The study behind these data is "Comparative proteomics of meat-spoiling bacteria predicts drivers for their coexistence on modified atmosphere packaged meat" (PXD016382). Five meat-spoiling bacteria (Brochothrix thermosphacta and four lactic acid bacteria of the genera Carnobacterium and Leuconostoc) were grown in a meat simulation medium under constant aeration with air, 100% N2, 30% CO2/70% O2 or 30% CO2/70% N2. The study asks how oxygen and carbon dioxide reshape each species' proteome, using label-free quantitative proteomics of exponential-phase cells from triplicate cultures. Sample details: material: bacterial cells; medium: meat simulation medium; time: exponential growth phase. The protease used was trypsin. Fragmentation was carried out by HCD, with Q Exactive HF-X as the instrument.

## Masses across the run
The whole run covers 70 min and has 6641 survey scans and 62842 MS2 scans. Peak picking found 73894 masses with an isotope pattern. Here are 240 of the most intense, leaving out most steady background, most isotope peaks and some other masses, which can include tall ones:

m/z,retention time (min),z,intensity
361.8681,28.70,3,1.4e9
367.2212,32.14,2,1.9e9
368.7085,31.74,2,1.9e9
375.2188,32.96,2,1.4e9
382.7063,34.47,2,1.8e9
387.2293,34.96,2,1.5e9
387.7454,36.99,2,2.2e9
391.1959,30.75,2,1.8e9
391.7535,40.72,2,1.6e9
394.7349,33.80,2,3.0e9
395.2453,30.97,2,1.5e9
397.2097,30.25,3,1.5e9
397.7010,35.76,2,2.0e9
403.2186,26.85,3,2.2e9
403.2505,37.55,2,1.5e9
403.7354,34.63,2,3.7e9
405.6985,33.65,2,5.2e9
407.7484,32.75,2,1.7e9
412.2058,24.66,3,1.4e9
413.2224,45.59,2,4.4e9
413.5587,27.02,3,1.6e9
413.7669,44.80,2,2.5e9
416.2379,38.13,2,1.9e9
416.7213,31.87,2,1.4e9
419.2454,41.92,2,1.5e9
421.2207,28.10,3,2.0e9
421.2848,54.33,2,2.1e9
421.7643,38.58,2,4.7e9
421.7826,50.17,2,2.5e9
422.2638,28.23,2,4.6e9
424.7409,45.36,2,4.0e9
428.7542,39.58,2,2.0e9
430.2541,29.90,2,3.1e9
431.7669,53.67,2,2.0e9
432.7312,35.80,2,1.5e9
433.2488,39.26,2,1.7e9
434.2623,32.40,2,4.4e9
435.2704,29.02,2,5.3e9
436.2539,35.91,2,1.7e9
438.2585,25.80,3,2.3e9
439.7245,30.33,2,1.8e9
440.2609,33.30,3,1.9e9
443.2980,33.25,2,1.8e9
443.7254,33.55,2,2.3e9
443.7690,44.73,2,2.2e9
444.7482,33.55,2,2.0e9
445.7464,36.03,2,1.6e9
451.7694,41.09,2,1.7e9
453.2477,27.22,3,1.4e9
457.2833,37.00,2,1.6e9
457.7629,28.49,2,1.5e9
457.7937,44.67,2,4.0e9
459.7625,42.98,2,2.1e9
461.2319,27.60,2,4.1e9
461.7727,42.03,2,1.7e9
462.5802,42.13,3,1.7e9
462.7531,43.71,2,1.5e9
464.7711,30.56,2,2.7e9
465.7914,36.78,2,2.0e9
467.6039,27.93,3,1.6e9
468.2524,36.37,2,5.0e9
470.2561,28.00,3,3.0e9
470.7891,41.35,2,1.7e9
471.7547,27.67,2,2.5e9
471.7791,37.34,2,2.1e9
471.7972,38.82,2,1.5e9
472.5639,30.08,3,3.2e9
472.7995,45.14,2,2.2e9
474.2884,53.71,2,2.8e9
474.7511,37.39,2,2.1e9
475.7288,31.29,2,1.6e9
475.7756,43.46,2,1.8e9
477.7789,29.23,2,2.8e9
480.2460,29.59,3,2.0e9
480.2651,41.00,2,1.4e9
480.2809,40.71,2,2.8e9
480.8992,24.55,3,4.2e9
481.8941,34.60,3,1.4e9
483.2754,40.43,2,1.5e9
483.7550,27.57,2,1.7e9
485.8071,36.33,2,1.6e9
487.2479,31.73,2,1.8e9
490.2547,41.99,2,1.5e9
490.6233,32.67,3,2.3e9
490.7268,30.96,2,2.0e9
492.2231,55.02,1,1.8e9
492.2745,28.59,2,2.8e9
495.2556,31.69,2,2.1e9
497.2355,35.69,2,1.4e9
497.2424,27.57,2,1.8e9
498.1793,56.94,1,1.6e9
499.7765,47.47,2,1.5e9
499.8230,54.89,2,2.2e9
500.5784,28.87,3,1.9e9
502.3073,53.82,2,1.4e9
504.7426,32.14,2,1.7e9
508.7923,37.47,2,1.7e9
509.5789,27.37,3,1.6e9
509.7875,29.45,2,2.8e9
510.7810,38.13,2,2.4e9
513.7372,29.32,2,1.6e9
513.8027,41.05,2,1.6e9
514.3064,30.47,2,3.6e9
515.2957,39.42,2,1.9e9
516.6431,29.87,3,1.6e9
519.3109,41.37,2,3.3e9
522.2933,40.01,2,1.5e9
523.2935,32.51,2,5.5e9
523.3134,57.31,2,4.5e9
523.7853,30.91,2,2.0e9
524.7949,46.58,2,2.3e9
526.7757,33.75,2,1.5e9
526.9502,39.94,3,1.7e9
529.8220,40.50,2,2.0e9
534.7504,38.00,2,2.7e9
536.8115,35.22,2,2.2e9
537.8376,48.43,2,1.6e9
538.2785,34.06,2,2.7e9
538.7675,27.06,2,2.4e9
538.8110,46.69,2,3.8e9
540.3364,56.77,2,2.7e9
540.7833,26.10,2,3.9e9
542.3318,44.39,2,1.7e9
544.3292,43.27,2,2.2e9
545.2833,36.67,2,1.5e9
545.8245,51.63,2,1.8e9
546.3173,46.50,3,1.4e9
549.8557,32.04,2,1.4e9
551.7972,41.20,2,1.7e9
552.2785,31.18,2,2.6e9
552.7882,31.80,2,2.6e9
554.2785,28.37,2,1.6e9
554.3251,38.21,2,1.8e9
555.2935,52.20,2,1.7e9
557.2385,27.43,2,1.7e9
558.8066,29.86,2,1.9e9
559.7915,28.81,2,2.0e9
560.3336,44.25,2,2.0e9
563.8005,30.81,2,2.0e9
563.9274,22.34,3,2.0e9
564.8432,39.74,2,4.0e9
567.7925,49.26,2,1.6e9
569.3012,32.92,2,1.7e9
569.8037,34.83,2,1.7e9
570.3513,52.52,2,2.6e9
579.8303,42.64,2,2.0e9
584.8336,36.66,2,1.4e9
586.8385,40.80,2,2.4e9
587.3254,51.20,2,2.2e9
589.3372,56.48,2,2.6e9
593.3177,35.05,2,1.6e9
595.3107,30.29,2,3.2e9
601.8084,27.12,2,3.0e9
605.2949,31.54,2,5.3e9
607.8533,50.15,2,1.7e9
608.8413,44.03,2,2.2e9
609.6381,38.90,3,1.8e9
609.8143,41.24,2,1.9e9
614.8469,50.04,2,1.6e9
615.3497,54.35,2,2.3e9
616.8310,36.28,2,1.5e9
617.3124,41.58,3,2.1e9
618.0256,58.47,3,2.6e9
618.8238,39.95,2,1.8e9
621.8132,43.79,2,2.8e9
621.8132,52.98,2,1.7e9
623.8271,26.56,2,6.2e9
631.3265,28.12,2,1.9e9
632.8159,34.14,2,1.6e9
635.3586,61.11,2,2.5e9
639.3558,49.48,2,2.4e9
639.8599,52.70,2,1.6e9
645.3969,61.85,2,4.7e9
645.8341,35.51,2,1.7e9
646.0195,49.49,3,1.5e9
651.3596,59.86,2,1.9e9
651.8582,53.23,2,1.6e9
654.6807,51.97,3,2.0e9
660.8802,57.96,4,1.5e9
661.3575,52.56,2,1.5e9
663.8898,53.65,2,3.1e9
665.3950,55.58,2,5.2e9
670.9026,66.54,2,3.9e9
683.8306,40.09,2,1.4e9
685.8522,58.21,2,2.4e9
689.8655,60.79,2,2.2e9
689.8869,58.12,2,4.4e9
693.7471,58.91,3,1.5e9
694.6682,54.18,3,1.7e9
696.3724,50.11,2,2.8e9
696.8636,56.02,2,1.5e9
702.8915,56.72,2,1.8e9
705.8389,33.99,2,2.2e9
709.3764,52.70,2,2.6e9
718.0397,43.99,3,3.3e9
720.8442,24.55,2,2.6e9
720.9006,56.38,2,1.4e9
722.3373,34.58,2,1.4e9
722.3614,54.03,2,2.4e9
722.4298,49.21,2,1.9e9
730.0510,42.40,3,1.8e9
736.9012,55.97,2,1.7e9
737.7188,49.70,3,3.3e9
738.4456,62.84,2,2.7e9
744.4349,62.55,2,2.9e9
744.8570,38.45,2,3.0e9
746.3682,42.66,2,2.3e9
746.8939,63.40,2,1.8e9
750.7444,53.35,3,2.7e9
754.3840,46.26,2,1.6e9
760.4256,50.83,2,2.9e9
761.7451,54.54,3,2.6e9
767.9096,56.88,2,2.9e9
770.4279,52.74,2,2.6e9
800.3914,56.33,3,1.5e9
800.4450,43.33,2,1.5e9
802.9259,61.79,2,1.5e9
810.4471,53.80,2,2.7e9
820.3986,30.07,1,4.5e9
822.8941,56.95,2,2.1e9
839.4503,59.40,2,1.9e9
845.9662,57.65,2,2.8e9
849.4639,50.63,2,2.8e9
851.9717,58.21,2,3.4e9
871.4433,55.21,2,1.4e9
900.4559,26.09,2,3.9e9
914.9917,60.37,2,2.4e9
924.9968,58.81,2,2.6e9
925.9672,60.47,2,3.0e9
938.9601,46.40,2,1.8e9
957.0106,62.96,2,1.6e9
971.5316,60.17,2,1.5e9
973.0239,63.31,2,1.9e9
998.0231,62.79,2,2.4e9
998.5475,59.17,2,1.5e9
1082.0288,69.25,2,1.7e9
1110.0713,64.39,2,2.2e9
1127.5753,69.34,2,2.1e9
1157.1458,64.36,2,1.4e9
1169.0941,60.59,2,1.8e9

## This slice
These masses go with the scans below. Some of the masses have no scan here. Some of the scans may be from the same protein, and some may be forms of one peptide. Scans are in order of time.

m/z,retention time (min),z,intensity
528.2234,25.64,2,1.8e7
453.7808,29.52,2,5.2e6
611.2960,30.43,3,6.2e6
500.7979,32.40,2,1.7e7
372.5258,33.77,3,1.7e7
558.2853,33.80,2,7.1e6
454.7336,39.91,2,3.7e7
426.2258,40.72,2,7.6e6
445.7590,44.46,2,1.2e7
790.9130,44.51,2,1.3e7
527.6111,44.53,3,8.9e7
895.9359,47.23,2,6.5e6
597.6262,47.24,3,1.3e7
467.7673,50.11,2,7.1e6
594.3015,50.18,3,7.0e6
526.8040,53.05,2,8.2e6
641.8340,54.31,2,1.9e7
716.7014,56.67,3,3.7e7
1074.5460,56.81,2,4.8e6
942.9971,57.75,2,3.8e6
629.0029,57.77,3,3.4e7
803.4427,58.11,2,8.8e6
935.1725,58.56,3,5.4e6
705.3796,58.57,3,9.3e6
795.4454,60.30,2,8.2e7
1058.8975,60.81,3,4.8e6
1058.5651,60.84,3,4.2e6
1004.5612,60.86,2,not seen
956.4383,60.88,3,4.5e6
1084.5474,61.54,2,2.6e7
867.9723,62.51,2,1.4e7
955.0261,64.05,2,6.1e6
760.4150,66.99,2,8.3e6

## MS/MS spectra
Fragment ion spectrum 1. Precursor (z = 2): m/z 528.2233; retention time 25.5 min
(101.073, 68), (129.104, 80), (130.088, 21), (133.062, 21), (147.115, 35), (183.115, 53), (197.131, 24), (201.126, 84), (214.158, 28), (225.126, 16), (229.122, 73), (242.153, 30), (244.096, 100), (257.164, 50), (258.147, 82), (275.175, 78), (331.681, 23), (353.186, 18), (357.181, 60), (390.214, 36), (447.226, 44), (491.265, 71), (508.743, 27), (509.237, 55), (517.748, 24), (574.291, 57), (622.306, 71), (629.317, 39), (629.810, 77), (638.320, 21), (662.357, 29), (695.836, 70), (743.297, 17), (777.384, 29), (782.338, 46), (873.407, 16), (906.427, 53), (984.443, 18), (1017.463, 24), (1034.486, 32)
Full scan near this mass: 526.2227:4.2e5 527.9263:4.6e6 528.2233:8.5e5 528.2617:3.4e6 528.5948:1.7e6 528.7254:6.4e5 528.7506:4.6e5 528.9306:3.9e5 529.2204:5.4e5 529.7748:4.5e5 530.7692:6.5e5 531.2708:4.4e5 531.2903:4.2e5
Labelled peaks:
390.214	y4
491.265	y5
622.306	y6
782.338	y7
Match: N[+0.9840]GTC[+57.0215]MTSAGR, probability 80% / anything else, probability 20%

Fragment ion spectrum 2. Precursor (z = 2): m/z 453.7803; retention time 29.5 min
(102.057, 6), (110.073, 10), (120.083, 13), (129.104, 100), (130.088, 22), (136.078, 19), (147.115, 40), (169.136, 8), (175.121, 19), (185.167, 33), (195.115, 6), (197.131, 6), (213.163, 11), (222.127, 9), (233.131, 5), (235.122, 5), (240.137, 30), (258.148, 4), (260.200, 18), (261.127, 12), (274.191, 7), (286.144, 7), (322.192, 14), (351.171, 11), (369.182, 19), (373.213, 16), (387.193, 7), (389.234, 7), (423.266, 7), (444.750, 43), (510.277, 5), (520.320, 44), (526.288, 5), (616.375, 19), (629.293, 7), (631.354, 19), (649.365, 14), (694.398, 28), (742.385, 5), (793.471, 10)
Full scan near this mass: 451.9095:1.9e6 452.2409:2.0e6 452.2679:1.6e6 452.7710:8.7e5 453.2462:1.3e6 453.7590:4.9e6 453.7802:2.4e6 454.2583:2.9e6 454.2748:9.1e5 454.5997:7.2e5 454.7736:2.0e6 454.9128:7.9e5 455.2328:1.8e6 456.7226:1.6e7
Labelled peaks:
102.057	imm E
110.073	imm H
129.104	y1-H2O
130.088	y1-NH3
147.115	y1
185.167	a2
213.163	b2
258.148	y2-H2O
322.192	int ALH
373.213	y3
510.277	y4
694.398	y6
793.471	y7
Match: IVALHPEK, probability 99%

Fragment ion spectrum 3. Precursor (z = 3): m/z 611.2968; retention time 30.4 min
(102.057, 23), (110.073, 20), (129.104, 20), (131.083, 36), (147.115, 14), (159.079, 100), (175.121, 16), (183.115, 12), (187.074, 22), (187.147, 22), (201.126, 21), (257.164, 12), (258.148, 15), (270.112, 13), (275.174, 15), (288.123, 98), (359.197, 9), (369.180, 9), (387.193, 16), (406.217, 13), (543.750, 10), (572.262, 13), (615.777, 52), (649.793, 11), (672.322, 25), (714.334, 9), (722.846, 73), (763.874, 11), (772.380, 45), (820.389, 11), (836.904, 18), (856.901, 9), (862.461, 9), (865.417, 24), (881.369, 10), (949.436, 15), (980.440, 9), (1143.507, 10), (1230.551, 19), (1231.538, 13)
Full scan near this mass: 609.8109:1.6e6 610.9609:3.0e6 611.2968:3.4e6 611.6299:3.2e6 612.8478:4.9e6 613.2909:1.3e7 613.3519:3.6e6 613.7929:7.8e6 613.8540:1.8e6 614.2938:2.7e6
Labelled peaks:
102.057	imm E
110.073	imm H
129.104	y1-H2O
131.083	a2
147.115	y1
159.079	b2
183.115	int VT-H2O
187.074	int GE
201.126	int VT
257.164	y2-H2O
258.148	y2-NH3
270.112	b3-H2O
275.174	y2
288.123	b3
359.197	a4
369.180	b4-H2O
387.193	b4
406.217	y3
543.750	y8²⁺
572.262	y9²⁺
615.777	y10²⁺
672.322	y11²⁺
714.334	y12-NH3²⁺
722.846	y12²⁺
763.874	y13-NH3²⁺
772.380	y13²⁺
820.389	y6
836.904	y14²⁺
856.901	y15-NH3²⁺
865.417	y15²⁺
949.436	y7
1143.507	y9
1230.551	y10
Match: TGEVTISGHEYNHMQK as its M+1 isotope, probability 99%

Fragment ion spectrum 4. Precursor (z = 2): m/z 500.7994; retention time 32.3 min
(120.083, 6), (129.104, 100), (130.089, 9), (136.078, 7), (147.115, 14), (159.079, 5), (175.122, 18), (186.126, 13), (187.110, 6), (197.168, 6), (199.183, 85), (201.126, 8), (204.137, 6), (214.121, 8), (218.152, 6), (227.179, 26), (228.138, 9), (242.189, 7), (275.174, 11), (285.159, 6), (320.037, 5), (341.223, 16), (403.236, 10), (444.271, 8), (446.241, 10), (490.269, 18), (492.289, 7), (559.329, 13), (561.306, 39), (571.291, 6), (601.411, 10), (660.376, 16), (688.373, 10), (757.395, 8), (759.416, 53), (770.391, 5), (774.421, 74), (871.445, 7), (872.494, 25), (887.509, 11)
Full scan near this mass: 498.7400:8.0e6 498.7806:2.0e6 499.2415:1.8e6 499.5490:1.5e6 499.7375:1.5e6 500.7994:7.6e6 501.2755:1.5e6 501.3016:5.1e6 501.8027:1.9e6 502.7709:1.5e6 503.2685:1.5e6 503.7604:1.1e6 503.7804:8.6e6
Labelled peaks:
175.122	y1
242.189	b2
446.241	y4
492.289	precursor-NH3²⁺
559.329	y5
688.373	y6
759.416	y7
872.494	y8
Match: KLAEIGVDR, probability 90%

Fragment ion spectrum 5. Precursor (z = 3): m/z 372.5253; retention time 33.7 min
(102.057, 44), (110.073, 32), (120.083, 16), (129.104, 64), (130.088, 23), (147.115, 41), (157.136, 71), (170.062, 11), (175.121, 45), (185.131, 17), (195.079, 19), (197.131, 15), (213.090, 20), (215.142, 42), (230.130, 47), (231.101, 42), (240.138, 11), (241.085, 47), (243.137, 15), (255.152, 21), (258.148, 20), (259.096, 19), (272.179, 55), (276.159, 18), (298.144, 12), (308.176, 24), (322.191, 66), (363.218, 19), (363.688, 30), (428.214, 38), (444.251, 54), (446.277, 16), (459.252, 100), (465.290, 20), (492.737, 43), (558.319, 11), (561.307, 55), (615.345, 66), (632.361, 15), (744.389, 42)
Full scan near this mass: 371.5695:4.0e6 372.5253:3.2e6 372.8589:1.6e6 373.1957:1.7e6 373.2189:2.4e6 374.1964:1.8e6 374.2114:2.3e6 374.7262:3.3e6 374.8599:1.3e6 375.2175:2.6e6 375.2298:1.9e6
Labelled peaks:
102.057	imm E
110.073	imm H
120.083	imm F
175.121	y1
215.142	a2
230.130	y3²⁺
231.101	int EE-CO
241.085	int EE-H2O
243.137	b2
259.096	int EE
308.176	y5²⁺
322.191	y2
363.688	y6-H2O²⁺
428.214	y7-H2O²⁺
459.252	y3
492.737	y8-H2O²⁺
558.319	y4
615.345	y5
744.389	y6
Match: IEEEGVHFR, probability 99%

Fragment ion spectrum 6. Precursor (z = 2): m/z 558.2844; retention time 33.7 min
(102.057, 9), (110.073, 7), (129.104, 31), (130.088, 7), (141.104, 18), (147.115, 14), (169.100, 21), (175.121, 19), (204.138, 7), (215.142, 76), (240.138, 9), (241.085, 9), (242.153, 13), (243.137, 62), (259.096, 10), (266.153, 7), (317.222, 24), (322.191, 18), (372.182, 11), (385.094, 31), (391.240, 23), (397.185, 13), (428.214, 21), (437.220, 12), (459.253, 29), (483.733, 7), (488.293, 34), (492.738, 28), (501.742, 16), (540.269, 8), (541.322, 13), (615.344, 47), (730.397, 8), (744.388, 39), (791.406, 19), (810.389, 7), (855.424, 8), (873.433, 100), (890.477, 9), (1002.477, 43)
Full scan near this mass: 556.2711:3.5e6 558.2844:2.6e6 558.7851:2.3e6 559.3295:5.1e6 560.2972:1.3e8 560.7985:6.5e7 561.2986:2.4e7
Same neutral mass as scan 5, at another charge and at about the same time. Shared peaks include scan 5's b2, y1, y2, y3, y5 and y6.
Labelled peaks:
102.057	imm E
110.073	imm H
175.121	y1
215.142	a2
241.085	int EE-H2O
243.137	b2
259.096	int EE
322.191	y2
372.182	b3
428.214	y7-H2O²⁺
437.220	y7²⁺
459.253	y3
492.738	y8-H2O²⁺
501.742	y8²⁺
615.344	y5
744.388	y6
855.424	y7-H2O
873.433	y7
1002.477	y8
Match: IEEEGVHFR, probability 99%

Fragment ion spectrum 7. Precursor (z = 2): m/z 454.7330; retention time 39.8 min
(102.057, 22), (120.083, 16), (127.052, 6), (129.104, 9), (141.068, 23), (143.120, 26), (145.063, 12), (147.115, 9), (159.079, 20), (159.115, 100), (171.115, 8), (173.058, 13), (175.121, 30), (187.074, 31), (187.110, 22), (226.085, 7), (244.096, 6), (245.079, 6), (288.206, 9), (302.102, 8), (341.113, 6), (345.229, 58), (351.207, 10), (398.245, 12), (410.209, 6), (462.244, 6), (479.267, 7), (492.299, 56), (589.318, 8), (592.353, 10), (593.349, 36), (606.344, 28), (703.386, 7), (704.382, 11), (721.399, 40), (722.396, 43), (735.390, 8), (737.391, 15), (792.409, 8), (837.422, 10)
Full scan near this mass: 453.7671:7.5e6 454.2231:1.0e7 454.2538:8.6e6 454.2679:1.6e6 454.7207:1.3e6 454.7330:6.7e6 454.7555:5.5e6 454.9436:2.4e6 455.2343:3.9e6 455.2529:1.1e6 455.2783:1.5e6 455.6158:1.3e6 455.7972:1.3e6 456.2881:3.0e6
Labelled peaks:
102.057	imm E
120.083	imm F
143.120	int GL-CO
159.079	a2
171.115	int GL
175.121	y1
187.074	b2
245.079	int DE
288.206	y2
345.229	y3
410.209	y7-H2O²⁺
492.299	y4
593.349	y5
704.382	y6-H2O
722.396	y6
837.422	y7
Match: ADETFGLR, probability 99%
Apparently also in the isolation window: SVEIQGFK, charge 2, m/z 454.25; its peaks: y1 147.115, b2 187.110, y3 351.207, y4 479.267, y5 592.353, y6 721.399

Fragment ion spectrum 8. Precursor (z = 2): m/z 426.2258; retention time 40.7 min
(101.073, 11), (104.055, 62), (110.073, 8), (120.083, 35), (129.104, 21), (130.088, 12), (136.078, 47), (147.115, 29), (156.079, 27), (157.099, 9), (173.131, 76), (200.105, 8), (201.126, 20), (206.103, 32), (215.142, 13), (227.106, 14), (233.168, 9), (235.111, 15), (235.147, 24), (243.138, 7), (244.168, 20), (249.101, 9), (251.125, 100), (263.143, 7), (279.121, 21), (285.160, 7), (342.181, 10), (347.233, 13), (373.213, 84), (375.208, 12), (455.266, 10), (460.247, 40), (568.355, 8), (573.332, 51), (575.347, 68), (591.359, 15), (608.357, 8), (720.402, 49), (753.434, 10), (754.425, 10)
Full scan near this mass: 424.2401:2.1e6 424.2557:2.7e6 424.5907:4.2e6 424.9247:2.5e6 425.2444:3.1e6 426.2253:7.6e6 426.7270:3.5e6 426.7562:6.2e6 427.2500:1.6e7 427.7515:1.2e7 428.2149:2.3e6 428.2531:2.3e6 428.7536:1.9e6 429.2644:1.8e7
Labelled peaks:
104.055	imm M
120.083	imm F
129.104	y1-H2O
130.088	y1-NH3
147.115	y1
173.131	int LS-CO
201.126	int LS
227.106	int PE
251.125	a2
279.121	b2
373.213	y3
460.247	y4
573.332	y5
720.402	y6
Match: MFLSPEK, probability 99%

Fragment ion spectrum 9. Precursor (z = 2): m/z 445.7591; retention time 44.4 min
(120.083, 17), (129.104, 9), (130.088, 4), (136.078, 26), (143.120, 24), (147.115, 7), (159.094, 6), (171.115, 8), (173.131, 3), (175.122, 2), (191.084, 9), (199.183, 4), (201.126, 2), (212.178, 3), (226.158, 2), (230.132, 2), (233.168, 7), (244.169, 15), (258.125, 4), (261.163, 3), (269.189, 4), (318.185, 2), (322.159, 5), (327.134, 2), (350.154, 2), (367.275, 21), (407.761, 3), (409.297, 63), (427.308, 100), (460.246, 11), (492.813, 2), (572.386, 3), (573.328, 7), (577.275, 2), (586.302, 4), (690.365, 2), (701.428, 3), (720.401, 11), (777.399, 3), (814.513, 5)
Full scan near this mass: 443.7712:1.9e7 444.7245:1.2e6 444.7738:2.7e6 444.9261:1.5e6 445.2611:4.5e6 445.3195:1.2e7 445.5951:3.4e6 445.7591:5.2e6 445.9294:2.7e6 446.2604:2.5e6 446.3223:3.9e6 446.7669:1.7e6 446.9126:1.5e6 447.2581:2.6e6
Labelled peaks:
120.083	imm F
129.104	y1-H2O
130.088	y1-NH3
143.120	a2
147.115	y1
171.115	b2
226.158	y2-H2O
244.169	y2
318.185	b3
460.246	y4
573.328	y5
720.401	y6
Match: GLFISEPK, probability 99%

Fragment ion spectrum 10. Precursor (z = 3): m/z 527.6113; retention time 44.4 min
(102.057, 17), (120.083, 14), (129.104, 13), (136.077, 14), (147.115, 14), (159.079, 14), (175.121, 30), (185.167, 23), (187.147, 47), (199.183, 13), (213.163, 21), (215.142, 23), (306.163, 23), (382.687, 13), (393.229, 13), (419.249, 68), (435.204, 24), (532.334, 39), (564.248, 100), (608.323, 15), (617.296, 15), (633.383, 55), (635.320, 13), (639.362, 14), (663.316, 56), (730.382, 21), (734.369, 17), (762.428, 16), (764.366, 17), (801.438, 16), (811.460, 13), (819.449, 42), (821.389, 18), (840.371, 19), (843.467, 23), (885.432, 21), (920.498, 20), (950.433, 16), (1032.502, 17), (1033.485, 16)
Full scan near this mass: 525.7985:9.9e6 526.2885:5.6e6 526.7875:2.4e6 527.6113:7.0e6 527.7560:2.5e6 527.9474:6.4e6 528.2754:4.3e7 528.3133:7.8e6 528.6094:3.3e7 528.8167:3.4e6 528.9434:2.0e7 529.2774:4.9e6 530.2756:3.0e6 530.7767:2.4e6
Labelled peaks:
120.083	imm F
136.077	imm Y
175.121	y1
393.229	y3
608.323	y5
734.369	y13²⁺
885.432	y8
1032.502	y9
Match: LGIQHFGGYSQFAR, probability 90%
Apparently also in the isolation window: RYDEVTGETILMR, charge 3, m/z 528.28; its peaks: y2 306.163, y3 419.249, b3 435.204, y4 532.334, b4 564.248, y5 633.383, b5 663.316, y6 762.428, b6 764.366, y7 819.449, b7 821.389, y8 920.498, b8 950.433

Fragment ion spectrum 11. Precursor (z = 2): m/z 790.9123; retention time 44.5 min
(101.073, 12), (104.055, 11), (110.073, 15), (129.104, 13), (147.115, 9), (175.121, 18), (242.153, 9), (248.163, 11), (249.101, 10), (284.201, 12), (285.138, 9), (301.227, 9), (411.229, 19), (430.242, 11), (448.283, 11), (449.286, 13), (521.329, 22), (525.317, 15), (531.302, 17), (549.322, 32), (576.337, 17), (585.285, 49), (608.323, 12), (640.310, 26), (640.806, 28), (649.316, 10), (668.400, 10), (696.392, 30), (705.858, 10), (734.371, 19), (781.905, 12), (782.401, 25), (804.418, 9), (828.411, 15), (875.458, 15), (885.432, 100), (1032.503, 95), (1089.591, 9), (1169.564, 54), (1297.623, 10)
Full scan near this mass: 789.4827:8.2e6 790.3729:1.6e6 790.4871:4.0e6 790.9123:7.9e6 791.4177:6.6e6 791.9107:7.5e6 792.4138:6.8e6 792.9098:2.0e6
The same neutral mass as scan 10, in a different charge state and at about the same time. Shared peaks include scan 10's y1, y5, y8, y9 and y13²⁺.
Labelled peaks:
101.073	imm Q
110.073	imm H
175.121	y1
242.153	int IQ
284.201	b3
285.138	int HF
521.329	a5
549.322	b5
585.285	y10²⁺
608.323	y5
640.310	y11-H2O²⁺
640.806	y11-NH3²⁺
649.316	y11²⁺
668.400	a6
696.392	b6
705.858	y12²⁺
734.371	y13²⁺
781.905	precursor-H2O²⁺
782.401	precursor-NH3²⁺
828.411	y7
885.432	y8
1032.503	y9
1169.564	y10
1297.623	y11
Match: LGIQHFGGYSQFAR, probability 99%

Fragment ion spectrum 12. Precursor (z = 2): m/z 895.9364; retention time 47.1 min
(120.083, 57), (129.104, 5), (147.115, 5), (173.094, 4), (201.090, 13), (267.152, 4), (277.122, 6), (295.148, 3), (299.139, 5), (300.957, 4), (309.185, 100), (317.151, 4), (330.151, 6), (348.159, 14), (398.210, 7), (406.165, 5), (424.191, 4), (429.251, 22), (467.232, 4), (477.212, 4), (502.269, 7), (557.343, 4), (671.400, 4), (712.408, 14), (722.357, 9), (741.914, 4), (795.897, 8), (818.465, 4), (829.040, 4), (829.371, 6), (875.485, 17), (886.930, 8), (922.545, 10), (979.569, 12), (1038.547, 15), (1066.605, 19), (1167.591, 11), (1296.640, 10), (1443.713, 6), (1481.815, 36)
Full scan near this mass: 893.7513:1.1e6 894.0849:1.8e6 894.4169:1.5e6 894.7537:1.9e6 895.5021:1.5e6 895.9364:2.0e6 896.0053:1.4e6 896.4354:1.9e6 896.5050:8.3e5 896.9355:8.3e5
Labelled peaks:
120.083	imm F
129.104	y1-H2O
147.115	y1
173.094	a2
201.090	b2
267.152	int FF-CO
277.122	int FE
295.148	int FF
330.151	b3-H2O
348.159	b3
406.165	int FEE
424.191	int FFE
429.251	y4
477.212	b4-H2O
557.343	y5
671.400	y6
722.357	y12²⁺
795.897	y13²⁺
818.465	y7
875.485	y8
886.930	precursor-H2O²⁺
1038.547	y9
1167.591	y10
1296.640	y11
1443.713	y12
Match: EAFFEEYGFNKPNAK, probability 99%

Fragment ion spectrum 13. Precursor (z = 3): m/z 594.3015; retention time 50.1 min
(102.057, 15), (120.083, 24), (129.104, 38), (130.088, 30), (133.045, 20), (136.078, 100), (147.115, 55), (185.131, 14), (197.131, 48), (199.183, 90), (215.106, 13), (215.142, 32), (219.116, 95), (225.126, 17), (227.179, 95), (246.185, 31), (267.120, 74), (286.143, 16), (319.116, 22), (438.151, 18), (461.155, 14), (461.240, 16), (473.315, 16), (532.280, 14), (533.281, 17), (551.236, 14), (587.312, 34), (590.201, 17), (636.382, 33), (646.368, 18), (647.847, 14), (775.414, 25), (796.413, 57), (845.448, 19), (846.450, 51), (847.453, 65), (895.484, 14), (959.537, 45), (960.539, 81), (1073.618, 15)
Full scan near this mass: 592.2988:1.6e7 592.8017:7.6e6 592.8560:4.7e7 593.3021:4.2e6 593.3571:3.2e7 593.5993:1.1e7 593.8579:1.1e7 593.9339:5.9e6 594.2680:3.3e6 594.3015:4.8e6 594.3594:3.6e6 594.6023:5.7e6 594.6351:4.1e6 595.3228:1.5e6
Labelled peaks:
102.057	a1
120.083	imm F
130.088	y1-NH3
147.115	y1
215.142	a2
225.126	b2-H2O
246.185	y2
587.312	y5
647.847	y11²⁺
Match: ELDEGFFIKDPDEVK, probability 90%

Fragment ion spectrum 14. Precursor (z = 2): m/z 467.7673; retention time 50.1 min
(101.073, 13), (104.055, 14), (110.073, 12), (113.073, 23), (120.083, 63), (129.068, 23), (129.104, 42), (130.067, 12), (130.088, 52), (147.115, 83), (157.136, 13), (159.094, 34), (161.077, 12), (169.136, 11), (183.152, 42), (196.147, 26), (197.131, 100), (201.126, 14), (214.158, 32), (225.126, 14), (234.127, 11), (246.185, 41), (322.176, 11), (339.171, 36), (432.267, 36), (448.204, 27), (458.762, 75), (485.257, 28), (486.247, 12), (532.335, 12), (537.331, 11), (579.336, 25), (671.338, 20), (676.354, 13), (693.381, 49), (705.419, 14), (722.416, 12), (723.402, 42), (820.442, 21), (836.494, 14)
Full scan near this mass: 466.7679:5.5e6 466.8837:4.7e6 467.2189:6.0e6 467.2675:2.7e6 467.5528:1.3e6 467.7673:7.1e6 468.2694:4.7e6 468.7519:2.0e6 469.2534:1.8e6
Labelled peaks:
101.073	a1
120.083	imm F
129.104	y1-H2O
130.088	y1-NH3
147.115	y1
159.094	imm W
214.158	a2
225.126	b2-NH3
246.185	y2
339.171	b3-NH3
432.267	y3
448.204	int NFW
458.762	precursor-H2O²⁺
485.257	b4-H2O
486.247	b4-NH3
579.336	y4
671.338	b5-H2O
676.354	y5-NH3
693.381	y5
Match: QINFWVK, probability 99%

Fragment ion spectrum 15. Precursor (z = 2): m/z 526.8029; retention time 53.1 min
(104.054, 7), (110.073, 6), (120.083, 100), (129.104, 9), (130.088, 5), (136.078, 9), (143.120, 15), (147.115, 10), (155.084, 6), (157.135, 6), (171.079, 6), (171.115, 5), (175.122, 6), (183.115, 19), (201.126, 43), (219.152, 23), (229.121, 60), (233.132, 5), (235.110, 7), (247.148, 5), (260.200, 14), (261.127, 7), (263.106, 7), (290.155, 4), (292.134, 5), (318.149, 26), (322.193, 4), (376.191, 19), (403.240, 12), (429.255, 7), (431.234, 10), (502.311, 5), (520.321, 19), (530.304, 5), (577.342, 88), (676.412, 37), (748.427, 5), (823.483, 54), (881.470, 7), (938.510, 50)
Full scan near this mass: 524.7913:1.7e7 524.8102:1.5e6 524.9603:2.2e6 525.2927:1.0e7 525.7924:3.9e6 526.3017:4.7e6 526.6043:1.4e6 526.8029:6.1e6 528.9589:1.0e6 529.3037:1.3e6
Labelled peaks:
120.083	imm F
129.104	y1-H2O
130.088	y1-NH3
136.078	imm Y
147.115	y1
155.084	int GP
201.126	a2
219.152	int FV-CO
229.121	b2
233.132	int PY-CO
235.110	int DF-CO
247.148	int FV
260.200	y2
261.127	int PY
263.106	int DF
318.149	int GPY
376.191	b3
431.234	int GPYL
502.311	y4-H2O
520.321	y4
577.342	y5
676.412	y6
823.483	y7
938.510	y8
Match: IDFVGPYLK as its M+1 isotope, probability 99%

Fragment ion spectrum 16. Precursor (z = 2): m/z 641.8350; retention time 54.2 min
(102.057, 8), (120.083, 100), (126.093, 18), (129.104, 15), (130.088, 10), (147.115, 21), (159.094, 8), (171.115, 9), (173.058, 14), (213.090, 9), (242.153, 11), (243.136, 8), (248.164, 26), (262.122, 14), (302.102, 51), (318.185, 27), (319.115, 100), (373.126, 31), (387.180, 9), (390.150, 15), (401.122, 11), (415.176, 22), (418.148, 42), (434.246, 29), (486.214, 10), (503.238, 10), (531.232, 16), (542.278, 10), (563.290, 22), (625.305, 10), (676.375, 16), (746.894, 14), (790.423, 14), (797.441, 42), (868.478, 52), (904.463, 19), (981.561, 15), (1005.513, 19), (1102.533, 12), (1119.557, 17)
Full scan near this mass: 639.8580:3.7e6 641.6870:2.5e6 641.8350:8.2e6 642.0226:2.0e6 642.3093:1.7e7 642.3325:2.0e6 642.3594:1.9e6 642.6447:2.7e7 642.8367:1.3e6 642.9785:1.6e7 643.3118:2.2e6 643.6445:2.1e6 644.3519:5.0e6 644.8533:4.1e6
Labelled peaks:
102.057	imm E
120.083	imm F
173.058	b2
242.153	int IAG
302.102	b3
542.278	y4
797.441	y7
868.478	y8
981.561	y9
Match: DGEIAGVVFGYR, probability 90%

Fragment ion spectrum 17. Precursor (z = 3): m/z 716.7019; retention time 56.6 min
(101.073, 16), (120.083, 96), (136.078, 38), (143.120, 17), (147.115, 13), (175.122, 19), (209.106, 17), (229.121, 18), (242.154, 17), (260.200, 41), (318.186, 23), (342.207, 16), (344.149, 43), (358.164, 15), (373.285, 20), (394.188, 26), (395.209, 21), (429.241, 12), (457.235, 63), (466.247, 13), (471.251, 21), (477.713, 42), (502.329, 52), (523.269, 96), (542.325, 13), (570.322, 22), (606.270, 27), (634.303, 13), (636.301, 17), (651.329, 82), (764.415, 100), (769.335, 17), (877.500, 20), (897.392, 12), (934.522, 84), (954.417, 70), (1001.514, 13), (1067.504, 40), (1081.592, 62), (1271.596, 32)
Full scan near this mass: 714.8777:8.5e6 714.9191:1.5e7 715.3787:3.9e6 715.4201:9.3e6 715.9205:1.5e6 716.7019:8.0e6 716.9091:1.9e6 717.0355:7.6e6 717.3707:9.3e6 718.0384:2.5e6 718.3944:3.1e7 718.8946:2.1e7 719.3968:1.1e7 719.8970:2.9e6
Labelled peaks:
101.073	imm Q
120.083	imm F
136.078	imm Y
175.122	y1
209.106	b2
242.154	int IQ
318.186	int GLF
394.188	b4
395.209	y3
466.247	y4
477.713	b9²⁺
523.269	y5
606.270	b6
634.303	y6-NH3
636.301	b12²⁺
651.329	y6
764.415	y7
769.335	b7
877.500	y8
897.392	b8
934.522	y9
954.417	b9
1067.504	b10
1081.592	y10
1271.596	b12
Match: AHANPDYQGLFGIIQGAGYR, probability 99%

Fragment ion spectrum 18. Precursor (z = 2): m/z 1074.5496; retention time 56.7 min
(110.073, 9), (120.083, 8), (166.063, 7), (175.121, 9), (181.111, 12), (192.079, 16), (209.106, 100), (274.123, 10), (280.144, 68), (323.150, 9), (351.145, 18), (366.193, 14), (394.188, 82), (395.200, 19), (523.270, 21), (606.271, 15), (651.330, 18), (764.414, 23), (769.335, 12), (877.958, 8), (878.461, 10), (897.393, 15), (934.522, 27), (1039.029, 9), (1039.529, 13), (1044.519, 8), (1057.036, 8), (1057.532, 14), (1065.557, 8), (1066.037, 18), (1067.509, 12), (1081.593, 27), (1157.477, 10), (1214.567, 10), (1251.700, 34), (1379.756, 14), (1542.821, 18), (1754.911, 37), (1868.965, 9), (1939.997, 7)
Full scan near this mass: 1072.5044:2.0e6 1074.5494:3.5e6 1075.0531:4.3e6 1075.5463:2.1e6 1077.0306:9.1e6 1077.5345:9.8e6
The same neutral mass as scan 17, in a different charge state and at about the same time. Recurring here: that scan's b8, b10, y1, y5, y6, y7, y9 and y10.
Labelled peaks:
110.073	imm H
120.083	imm F
175.121	y1
181.111	a2
209.106	b2
280.144	b3
323.150	int HAN
366.193	a4
394.188	b4
523.270	y5
606.271	b6
651.330	y6
764.414	y7
769.335	b7
877.958	y16²⁺
878.461	y16²⁺ isotope
897.393	b8
934.522	y9
1039.029	y19²⁺
1039.529	y19²⁺ isotope
1066.037	precursor-NH3²⁺
1067.509	b10
1081.593	y10
1214.567	b11
1251.700	y12
1379.756	y13
1542.821	y14
1754.911	y16
1868.965	y17
1939.997	y18
Match: AHANPDYQGLFGIIQGAGYR, probability 99%

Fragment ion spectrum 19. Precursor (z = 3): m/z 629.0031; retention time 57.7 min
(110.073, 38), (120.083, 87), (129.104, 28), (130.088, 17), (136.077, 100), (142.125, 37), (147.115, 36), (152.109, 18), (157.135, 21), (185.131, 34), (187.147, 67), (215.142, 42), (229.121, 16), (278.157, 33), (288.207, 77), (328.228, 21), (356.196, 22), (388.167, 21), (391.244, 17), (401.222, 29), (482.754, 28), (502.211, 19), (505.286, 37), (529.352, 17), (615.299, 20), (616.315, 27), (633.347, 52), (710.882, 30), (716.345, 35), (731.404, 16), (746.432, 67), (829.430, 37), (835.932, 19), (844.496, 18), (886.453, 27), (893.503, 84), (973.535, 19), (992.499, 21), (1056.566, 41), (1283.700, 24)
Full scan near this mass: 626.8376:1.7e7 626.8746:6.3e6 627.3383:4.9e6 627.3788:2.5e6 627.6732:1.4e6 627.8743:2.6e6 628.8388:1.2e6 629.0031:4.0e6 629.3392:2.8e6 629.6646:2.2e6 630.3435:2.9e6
Labelled peaks:
110.073	imm H
120.083	imm F
129.104	y1-H2O
130.088	y1-NH3
136.077	imm Y
147.115	y1
187.147	a2
215.142	b2
278.157	y2
356.196	int LQN
388.167	int SYH
391.244	y3
502.211	int SYHN
505.286	y4
616.315	y5-NH3
633.347	y5
710.882	y11²⁺
716.345	b6
746.432	y6
829.430	b7
835.932	y13²⁺
886.453	y14²⁺
893.503	y7
992.499	b8
1056.566	y8
1283.700	y10
Match: LTSYHNLYFLQNLMK, probability 99%

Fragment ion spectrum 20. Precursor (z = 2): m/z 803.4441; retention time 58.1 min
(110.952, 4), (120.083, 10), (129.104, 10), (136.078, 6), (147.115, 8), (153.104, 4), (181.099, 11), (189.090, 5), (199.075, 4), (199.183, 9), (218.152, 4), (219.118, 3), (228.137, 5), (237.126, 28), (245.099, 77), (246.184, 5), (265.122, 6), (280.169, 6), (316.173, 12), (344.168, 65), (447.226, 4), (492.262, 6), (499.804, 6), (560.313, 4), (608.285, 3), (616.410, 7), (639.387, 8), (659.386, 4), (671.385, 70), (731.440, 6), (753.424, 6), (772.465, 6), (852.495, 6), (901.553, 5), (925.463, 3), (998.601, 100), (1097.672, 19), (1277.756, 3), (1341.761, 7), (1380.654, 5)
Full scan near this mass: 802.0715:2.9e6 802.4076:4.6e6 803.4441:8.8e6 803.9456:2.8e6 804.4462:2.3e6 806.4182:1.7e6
Labelled peaks:
129.104	y1-H2O
136.078	imm Y
147.115	y1
237.126	a2
245.099	int PM[+15.9949]
246.184	y2
265.122	b2
344.168	b3-H2O
499.804	y10²⁺
608.285	b5
616.410	y6
639.387	y13-CH4SO²⁺
671.385	y13²⁺
731.440	y7
901.553	y9
998.601	y10
1097.672	y11
1277.756	y13-CH4SO
1341.761	y13
Match: TYPM[+15.9949]VPGIDLSGIVK, probability 99%

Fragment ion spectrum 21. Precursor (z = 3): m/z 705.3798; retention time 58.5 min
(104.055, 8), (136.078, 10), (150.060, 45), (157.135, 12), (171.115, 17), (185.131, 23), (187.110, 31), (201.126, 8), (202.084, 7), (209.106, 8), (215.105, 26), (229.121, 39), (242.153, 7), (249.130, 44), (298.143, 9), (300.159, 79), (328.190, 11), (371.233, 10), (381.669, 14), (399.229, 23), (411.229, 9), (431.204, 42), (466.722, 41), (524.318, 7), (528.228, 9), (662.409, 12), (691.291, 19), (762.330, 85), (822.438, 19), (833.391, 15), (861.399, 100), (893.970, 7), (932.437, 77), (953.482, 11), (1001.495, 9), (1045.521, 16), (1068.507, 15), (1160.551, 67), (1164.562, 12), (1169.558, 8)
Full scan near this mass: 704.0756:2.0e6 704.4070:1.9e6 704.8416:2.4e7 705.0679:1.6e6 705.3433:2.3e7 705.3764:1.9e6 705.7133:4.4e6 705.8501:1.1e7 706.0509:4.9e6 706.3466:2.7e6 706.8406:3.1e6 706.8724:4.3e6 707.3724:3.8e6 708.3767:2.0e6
Labelled peaks:
136.078	imm Y
201.126	a2
229.121	b2
328.190	b3
893.970	y16²⁺
1001.495	y9
1164.562	y10
Match: IDVPAELLVYGATC[+57.0215]IHQSK, probability 60% / anything else, probability 40%
Apparently also in the isolation window: AHGFDYAVALDVM, charge 2, m/z 704.84; its peaks: y1 150.060, b2 209.106, y2 249.130, b5 528.228, b6 691.291, b7 762.330, b8 861.399, b9 932.437, b10 1045.521, b11 1160.551

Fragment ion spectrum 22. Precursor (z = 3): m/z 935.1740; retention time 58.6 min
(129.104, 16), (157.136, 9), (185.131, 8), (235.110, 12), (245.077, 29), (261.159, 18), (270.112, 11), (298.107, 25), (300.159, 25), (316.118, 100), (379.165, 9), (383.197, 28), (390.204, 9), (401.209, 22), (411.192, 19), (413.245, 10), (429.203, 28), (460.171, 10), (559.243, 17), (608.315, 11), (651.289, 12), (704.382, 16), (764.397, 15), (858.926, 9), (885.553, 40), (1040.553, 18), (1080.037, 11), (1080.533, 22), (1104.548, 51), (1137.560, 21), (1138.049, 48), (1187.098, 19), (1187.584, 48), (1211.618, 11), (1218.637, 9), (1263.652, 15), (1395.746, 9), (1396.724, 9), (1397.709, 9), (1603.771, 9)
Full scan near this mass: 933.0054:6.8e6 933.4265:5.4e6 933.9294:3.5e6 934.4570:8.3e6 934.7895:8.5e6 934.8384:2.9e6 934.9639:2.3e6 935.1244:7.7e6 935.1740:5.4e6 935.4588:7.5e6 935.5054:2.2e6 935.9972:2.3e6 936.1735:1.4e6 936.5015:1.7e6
Labelled peaks:
129.104	y1-H2O
300.159	b3
413.245	b4
704.382	y13²⁺
885.553	y9
1395.746	b13
Match: LGEIITPHGTFQTPM[+15.9949]FMPVGTLATVK as its M+1 isotope, probability 40% / LGEIITPHGTFQTPMFM[+15.9949]PVGTLATVK as its M+1 isotope, probability 20% / anything else, probability 40%
The peaks do not settle the modification site.

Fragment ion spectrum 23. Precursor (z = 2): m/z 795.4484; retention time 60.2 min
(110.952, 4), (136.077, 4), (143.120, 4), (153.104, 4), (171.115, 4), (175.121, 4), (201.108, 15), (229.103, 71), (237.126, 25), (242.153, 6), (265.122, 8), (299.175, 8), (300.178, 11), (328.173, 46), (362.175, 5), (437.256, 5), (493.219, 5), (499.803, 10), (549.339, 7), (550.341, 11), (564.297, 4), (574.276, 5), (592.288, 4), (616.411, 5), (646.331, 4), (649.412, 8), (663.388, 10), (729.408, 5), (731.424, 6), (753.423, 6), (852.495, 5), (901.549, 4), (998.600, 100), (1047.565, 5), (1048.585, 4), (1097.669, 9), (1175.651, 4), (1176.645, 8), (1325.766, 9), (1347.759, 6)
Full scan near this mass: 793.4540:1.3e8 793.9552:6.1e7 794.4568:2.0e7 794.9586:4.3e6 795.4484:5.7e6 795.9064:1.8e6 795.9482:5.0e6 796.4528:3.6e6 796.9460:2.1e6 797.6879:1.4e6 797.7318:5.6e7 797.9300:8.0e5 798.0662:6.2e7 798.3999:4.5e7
Against scan 20, the neutral mass is about 15.99 Da lighter. Shared peaks include scan 20's b2, y6, y9, y10, y10²⁺ and y11. Shifted by that mass, divided by the ion's charge: that scan's b5 to 592.288, y13 to 1325.766, y13²⁺ to 663.388.
Labelled peaks:
136.077	imm Y
143.120	int GI-CO
171.115	int GI
201.108	int PM-CO
229.103	int PM
237.126	a2
265.122	b2
328.173	int PMV
362.175	b3
493.219	b4
499.803	y10²⁺
549.339	y11²⁺
574.276	b5-H2O
592.288	b5
616.411	y6
663.388	y13²⁺
901.549	y9
998.600	y10
1097.669	y11
1325.766	y13
Match: TYPMVPGIDLSGIVK, probability 99%

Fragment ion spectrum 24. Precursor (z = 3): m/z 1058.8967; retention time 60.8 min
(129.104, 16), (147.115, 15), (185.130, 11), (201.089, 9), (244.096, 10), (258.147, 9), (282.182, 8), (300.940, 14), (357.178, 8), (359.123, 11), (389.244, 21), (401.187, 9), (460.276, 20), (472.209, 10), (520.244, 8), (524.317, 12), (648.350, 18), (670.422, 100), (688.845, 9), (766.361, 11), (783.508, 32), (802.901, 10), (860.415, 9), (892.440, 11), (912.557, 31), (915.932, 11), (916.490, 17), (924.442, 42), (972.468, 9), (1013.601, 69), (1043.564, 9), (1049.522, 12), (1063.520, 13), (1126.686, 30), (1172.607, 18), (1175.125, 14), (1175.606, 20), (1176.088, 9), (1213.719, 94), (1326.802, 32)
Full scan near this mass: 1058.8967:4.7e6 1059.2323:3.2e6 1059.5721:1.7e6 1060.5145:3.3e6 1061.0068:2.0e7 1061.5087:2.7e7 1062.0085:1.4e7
Labelled peaks:
129.104	y1-H2O
147.115	y1
185.130	b2
244.096	int NE
258.147	y2-H2O
282.182	int PLA
359.123	int DNE
389.244	y3
472.209	int LDNE
524.317	int PLALE
670.422	y6
783.508	y7
912.557	y8
1013.601	y9
1126.686	y10
1213.719	y11
1326.802	y12
Match: LASTMKPTN[+0.9840]LEGMLDNEISLTELPLALEK as its M+2 isotope, probability 45% / LASTMKPTNLEGMLDN[+0.9840]EISLTELPLALEK as its M+2 isotope, probability 35% / LASTMKPTNLEGMLDNEISLTELPLALEK as its M+3 isotope, probability 5%
Either deamidation, or the instrument picked a heavier isotope.

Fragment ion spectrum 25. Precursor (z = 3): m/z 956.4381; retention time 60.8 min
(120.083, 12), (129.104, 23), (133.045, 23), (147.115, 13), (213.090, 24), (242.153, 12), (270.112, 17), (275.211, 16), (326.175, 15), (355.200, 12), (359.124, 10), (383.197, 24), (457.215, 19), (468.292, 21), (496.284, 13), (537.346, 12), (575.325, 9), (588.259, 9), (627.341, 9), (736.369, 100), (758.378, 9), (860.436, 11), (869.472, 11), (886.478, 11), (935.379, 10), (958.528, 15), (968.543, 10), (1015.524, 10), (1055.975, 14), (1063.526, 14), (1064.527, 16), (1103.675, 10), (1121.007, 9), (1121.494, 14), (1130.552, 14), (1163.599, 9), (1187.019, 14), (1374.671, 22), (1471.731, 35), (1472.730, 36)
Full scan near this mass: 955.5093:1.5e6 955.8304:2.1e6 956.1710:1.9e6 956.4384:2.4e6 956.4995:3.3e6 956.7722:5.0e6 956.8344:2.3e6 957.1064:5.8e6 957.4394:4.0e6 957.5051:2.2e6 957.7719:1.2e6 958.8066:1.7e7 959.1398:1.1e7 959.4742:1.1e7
Labelled peaks:
120.083	imm F
129.104	y1-H2O
133.045	imm C(cam)
147.115	y1
213.090	int PD
270.112	int GPD
275.211	y2
326.175	int PDI
355.200	a4
383.197	b4
457.215	int PDIM
496.284	b5
537.346	y4
588.259	int PDIMM
736.369	y12²⁺
886.478	y7
1015.524	y8
1130.552	y9
1374.671	y11
1471.731	y12
1472.730	y12 isotope
Match: LGPDIMMSFDEC[+57.0215]PPFDESFDYVKK, probability 90%

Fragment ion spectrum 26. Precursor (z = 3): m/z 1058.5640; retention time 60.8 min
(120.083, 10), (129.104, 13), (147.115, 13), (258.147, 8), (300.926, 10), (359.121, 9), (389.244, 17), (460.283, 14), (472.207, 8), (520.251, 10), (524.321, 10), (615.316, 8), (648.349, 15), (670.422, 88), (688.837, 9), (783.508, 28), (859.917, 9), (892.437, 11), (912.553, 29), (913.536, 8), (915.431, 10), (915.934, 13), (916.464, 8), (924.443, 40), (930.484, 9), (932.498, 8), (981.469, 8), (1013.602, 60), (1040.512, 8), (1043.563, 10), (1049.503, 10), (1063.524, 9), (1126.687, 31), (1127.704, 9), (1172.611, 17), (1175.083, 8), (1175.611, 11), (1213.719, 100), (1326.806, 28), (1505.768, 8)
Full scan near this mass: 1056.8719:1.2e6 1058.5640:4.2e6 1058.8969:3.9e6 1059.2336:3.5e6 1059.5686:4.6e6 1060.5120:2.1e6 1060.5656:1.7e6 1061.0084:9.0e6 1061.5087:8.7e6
Labelled peaks:
129.104	y1-H2O
147.115	y1
258.147	y2-H2O
389.244	y3
460.283	y4
472.207	int LDNE
670.422	y6
783.508	y7
912.553	y8
915.431	b17-NH3²⁺
915.934	b17-NH3²⁺ isotope
1013.602	y9
1126.687	y10
1213.719	y11
1326.806	y12
Match: LASTMKPTN[+0.9840]LEGMLDNEISLTELPLALEK as its M+1 isotope, probability 45% / LASTMKPTNLEGMLDN[+0.9840]EISLTELPLALEK as its M+1 isotope, probability 40% / LASTMKPTNLEGMLDNEISLTELPLALEK as its M+2 isotope, probability 5%
Either deamidation, or the instrument picked a heavier isotope.

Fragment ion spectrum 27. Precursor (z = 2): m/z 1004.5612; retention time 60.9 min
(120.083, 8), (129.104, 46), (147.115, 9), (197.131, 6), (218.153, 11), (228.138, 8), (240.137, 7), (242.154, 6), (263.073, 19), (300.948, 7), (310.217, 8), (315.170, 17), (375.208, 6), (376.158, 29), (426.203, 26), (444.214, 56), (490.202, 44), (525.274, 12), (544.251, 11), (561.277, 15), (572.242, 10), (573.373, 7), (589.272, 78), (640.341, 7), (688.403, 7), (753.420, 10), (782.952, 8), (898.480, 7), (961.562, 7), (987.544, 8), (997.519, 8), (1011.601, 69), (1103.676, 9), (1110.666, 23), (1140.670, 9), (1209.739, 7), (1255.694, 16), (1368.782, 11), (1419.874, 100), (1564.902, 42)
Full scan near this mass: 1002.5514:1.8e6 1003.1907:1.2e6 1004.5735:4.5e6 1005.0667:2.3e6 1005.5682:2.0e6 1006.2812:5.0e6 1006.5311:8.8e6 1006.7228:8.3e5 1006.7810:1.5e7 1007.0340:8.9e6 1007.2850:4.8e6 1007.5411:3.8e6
Labelled peaks:
129.104	y1-H2O
147.115	y1
218.153	y2
310.217	int PVI
315.170	b3
426.203	b4-H2O
444.214	b4
573.373	y5
640.341	b6
688.403	y6
753.420	b7
782.952	y14²⁺
1140.670	y10
1255.694	y11
1368.782	y12
1564.902	y14
Match: GEKEPVIDEPLIDILEAK, probability 90%
Apparently also in the isolation window: M[+15.9949]DLNVPLVVPQVNELALK, charge 2, m/z 1004.58; its peaks: b2 263.073, b3 376.158, b4 490.202, b5 589.272, b8 898.480, y9 1011.601, y10 1110.666, y11 1209.739, y13 1419.874

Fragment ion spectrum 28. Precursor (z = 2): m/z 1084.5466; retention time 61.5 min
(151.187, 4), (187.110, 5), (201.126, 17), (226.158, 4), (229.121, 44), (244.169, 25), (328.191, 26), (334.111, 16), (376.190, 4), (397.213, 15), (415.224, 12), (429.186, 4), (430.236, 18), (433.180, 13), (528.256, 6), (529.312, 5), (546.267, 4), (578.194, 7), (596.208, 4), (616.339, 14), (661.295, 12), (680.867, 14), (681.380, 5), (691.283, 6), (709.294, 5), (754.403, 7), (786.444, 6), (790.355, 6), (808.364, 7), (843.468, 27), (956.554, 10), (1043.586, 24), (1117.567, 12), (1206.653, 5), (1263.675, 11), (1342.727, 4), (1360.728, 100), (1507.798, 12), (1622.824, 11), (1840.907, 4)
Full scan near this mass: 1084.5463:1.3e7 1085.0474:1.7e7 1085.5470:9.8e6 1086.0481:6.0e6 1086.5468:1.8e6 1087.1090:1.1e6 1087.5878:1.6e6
Labelled peaks:
187.110	int VS
201.126	a2
226.158	y2-H2O
229.121	b2
244.169	y2
328.191	b3
334.111	int SMD
397.213	b4-H2O
415.224	b4
430.236	y4
433.180	int VSMD
528.256	b5-H2O
546.267	b5
616.339	y6
661.295	b6
680.867	y14²⁺
754.403	y15²⁺
786.444	y8
790.355	b7-H2O
808.364	b7
843.468	y9
956.554	y10
1043.586	y11
1206.653	y12
1263.675	y13
1342.727	y14-H2O
1360.728	y14
1507.798	y15
1622.824	y16
1840.907	y18
Match: DLVSMDFPGYSIGGLSVGEPK, probability 99%

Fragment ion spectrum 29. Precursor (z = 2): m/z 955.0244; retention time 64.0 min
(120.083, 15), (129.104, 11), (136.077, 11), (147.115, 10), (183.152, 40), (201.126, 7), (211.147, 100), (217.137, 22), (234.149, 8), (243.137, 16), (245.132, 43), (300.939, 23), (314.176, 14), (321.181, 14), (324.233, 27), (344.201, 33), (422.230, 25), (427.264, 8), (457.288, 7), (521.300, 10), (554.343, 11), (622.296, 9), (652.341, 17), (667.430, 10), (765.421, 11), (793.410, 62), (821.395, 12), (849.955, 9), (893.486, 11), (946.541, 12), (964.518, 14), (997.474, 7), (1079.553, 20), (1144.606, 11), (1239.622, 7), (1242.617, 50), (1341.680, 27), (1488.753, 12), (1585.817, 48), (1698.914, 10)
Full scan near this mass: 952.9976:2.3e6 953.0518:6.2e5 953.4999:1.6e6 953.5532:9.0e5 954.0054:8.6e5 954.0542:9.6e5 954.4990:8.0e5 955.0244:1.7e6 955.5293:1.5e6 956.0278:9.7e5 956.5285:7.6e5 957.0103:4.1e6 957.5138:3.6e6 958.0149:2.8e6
Labelled peaks:
120.083	imm F
129.104	y1-H2O
136.077	imm Y
147.115	y1
183.152	a2
201.126	int VT
211.147	b2
217.137	int PF-CO
234.149	y2
245.132	int PF
321.181	y3
324.233	b3
344.201	int PFV
422.230	y4
457.288	int LPFV
521.300	y5
554.343	int PLPFV
622.296	int PFVYD
652.341	y6
667.430	b6
765.421	y7
793.410	y14²⁺
849.955	y15²⁺
893.486	y8
964.518	y9
1079.553	y10
1144.606	b10
1242.617	y11
1341.680	y12
1488.753	y13
1585.817	y14
1698.914	y15
Match: IPLPFVYDAQIMVTSSK, probability 99%

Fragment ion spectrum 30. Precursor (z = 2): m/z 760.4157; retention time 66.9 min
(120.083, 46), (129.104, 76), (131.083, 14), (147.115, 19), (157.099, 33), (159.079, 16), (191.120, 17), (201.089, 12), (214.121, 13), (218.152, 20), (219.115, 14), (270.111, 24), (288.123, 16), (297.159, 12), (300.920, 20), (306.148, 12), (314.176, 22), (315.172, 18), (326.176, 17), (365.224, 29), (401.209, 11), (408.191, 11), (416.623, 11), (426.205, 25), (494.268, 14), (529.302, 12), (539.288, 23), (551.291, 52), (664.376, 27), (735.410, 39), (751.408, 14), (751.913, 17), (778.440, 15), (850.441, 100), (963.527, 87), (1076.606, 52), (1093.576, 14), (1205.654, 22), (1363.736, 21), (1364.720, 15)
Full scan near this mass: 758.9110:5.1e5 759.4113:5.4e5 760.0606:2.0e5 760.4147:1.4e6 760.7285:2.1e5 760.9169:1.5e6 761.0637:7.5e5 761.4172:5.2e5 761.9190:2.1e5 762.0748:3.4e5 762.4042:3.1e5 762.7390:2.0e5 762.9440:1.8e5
Labelled peaks:
120.083	imm F
129.104	a2
131.083	int GT-CO
147.115	y1
157.099	b2
159.079	int GT
191.120	int FA-CO
214.121	b3
218.152	y2
219.115	int FA
270.111	int GTE-H2O
288.123	int GTE
297.159	b4-H2O
315.172	b4
365.224	y3
401.209	int GTEL
426.205	b5-H2O
494.268	y4
539.288	b6-H2O
551.291	y5
664.376	y6
735.410	y7
751.408	precursor-H2O²⁺
751.913	precursor-H2O²⁺ isotope
850.441	y8
963.527	y9
1076.606	y10
1205.654	y11
1363.736	y13
Match: GVGTELLDALGEFAK, probability 99%

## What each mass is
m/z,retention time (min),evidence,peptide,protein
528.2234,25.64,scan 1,N[+0.9840]GTC[+57.0215]MTSAGR (uncertain),"tgt, if the peptide is right"
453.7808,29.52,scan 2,IVALHPEK,Peptidase U32 family protein (A0AAW9JR09)
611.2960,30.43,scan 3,TGEVTISGHEYNHMQK as its M+1 isotope,GNAT family N-acetyltransferase (A0AAW9JZK9)
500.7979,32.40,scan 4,KLAEIGVDR,Peptidase U32 family protein (A0AAW9JR09)
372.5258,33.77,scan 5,IEEEGVHFR,tgt
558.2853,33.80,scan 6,IEEEGVHFR,tgt
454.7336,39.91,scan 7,ADETFGLR,tgt
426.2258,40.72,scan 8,MFLSPEK,tgt
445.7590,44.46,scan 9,GLFISEPK,Peptidase U32 family protein (A0AAW9JR09)
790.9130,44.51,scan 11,LGIQHFGGYSQFAR,Oxidoreductase (A0AAW9K2N1)
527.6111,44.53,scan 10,LGIQHFGGYSQFAR,Oxidoreductase (A0AAW9K2N1)
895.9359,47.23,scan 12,EAFFEEYGFNKPNAK,tgt
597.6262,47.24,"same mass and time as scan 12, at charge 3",EAFFEEYGFNKPNAK,tgt
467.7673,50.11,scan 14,QINFWVK,Peptidase U32 family protein (A0AAW9JR09)
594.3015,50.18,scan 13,ELDEGFFIKDPDEVK,Peptidase U32 family protein (A0AAW9JR09)
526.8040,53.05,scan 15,IDFVGPYLK as its M+1 isotope,Peptidase U32 family protein (A0AAW9JR09)
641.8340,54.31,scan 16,DGEIAGVVFGYR,GNAT family N-acetyltransferase (A0AAW9JZK9)
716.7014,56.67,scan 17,AHANPDYQGLFGIIQGAGYR,tgt
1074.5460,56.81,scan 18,AHANPDYQGLFGIIQGAGYR,tgt
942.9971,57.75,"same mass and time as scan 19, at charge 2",LTSYHNLYFLQNLMK,tgt
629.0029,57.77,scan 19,LTSYHNLYFLQNLMK,tgt
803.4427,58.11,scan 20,TYPM[+15.9949]VPGIDLSGIVK,Oxidoreductase (A0AAW9K2N1)
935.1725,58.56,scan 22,LGEIITPHGTFQTPM[+15.9949]FMPVGTLATVK as its M+1 isotope (only a guess),"tgt, if the peptide is right"
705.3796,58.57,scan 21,IDVPAELLVYGATC[+57.0215]IHQSK (uncertain),"Peptidase U32 family protein (A0AAW9JR09), if the peptide is right"
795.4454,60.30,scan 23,TYPMVPGIDLSGIVK,Oxidoreductase (A0AAW9K2N1)
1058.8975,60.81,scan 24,LASTMKPTN[+0.9840]LEGMLDNEISLTELPLALEK as its M+2 isotope (uncertain),Oxidoreductase (A0AAW9K2N1)
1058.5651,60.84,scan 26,LASTMKPTN[+0.9840]LEGMLDNEISLTELPLALEK as its M+1 isotope (uncertain),Oxidoreductase (A0AAW9K2N1)
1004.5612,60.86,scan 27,GEKEPVIDEPLIDILEAK,GNAT family N-acetyltransferase (A0AAW9JZK9)
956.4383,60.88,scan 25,LGPDIMMSFDEC[+57.0215]PPFDESFDYVKK,tgt
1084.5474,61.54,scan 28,DLVSMDFPGYSIGGLSVGEPK,tgt
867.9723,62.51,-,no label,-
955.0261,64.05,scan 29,IPLPFVYDAQIMVTSSK,Peptidase U32 family protein (A0AAW9JR09)
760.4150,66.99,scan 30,GVGTELLDALGEFAK,GNAT family N-acetyltransferase (A0AAW9JZK9)

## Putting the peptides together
- Scans 2, 4, 9, 13, 14, 15 and 29: 7 peptides of Peptidase U32 family protein (RAK27_03600, A0AAW9JR09). These scans cover residues 72-89, 106-129, 193-200, 283-290 and 292-306 of its 306 residues. Scan 21 may belong here too.
- Scans 3, 16, 27 and 30: 4 peptides of GNAT family N-acetyltransferase (RAK27_02850, A0AAW9JZK9). These scans cover residues 63-92, 126-140 and 170-185 of its 187 residues.
- Scans 5, 6, 7, 8, 12, 17, 18, 19, 25 and 28: 8 peptides of Queuine tRNA-ribosyltransferase (tgt, A0AAW9JUL5). These scans cover residues 111-119, 127-133, 141-164, 179-198, 207-227, 327-349 and 365-379 of its 381 residues. Scans 1 and 22 may belong here too.
- Scans 10, 11, 20, 23, 24 and 26: 3 peptides of Oxidoreductase (RAK27_09915, A0AAW9K2N1). These scans cover residues 60-74, 94-107 and 289-317 of its 332 residues.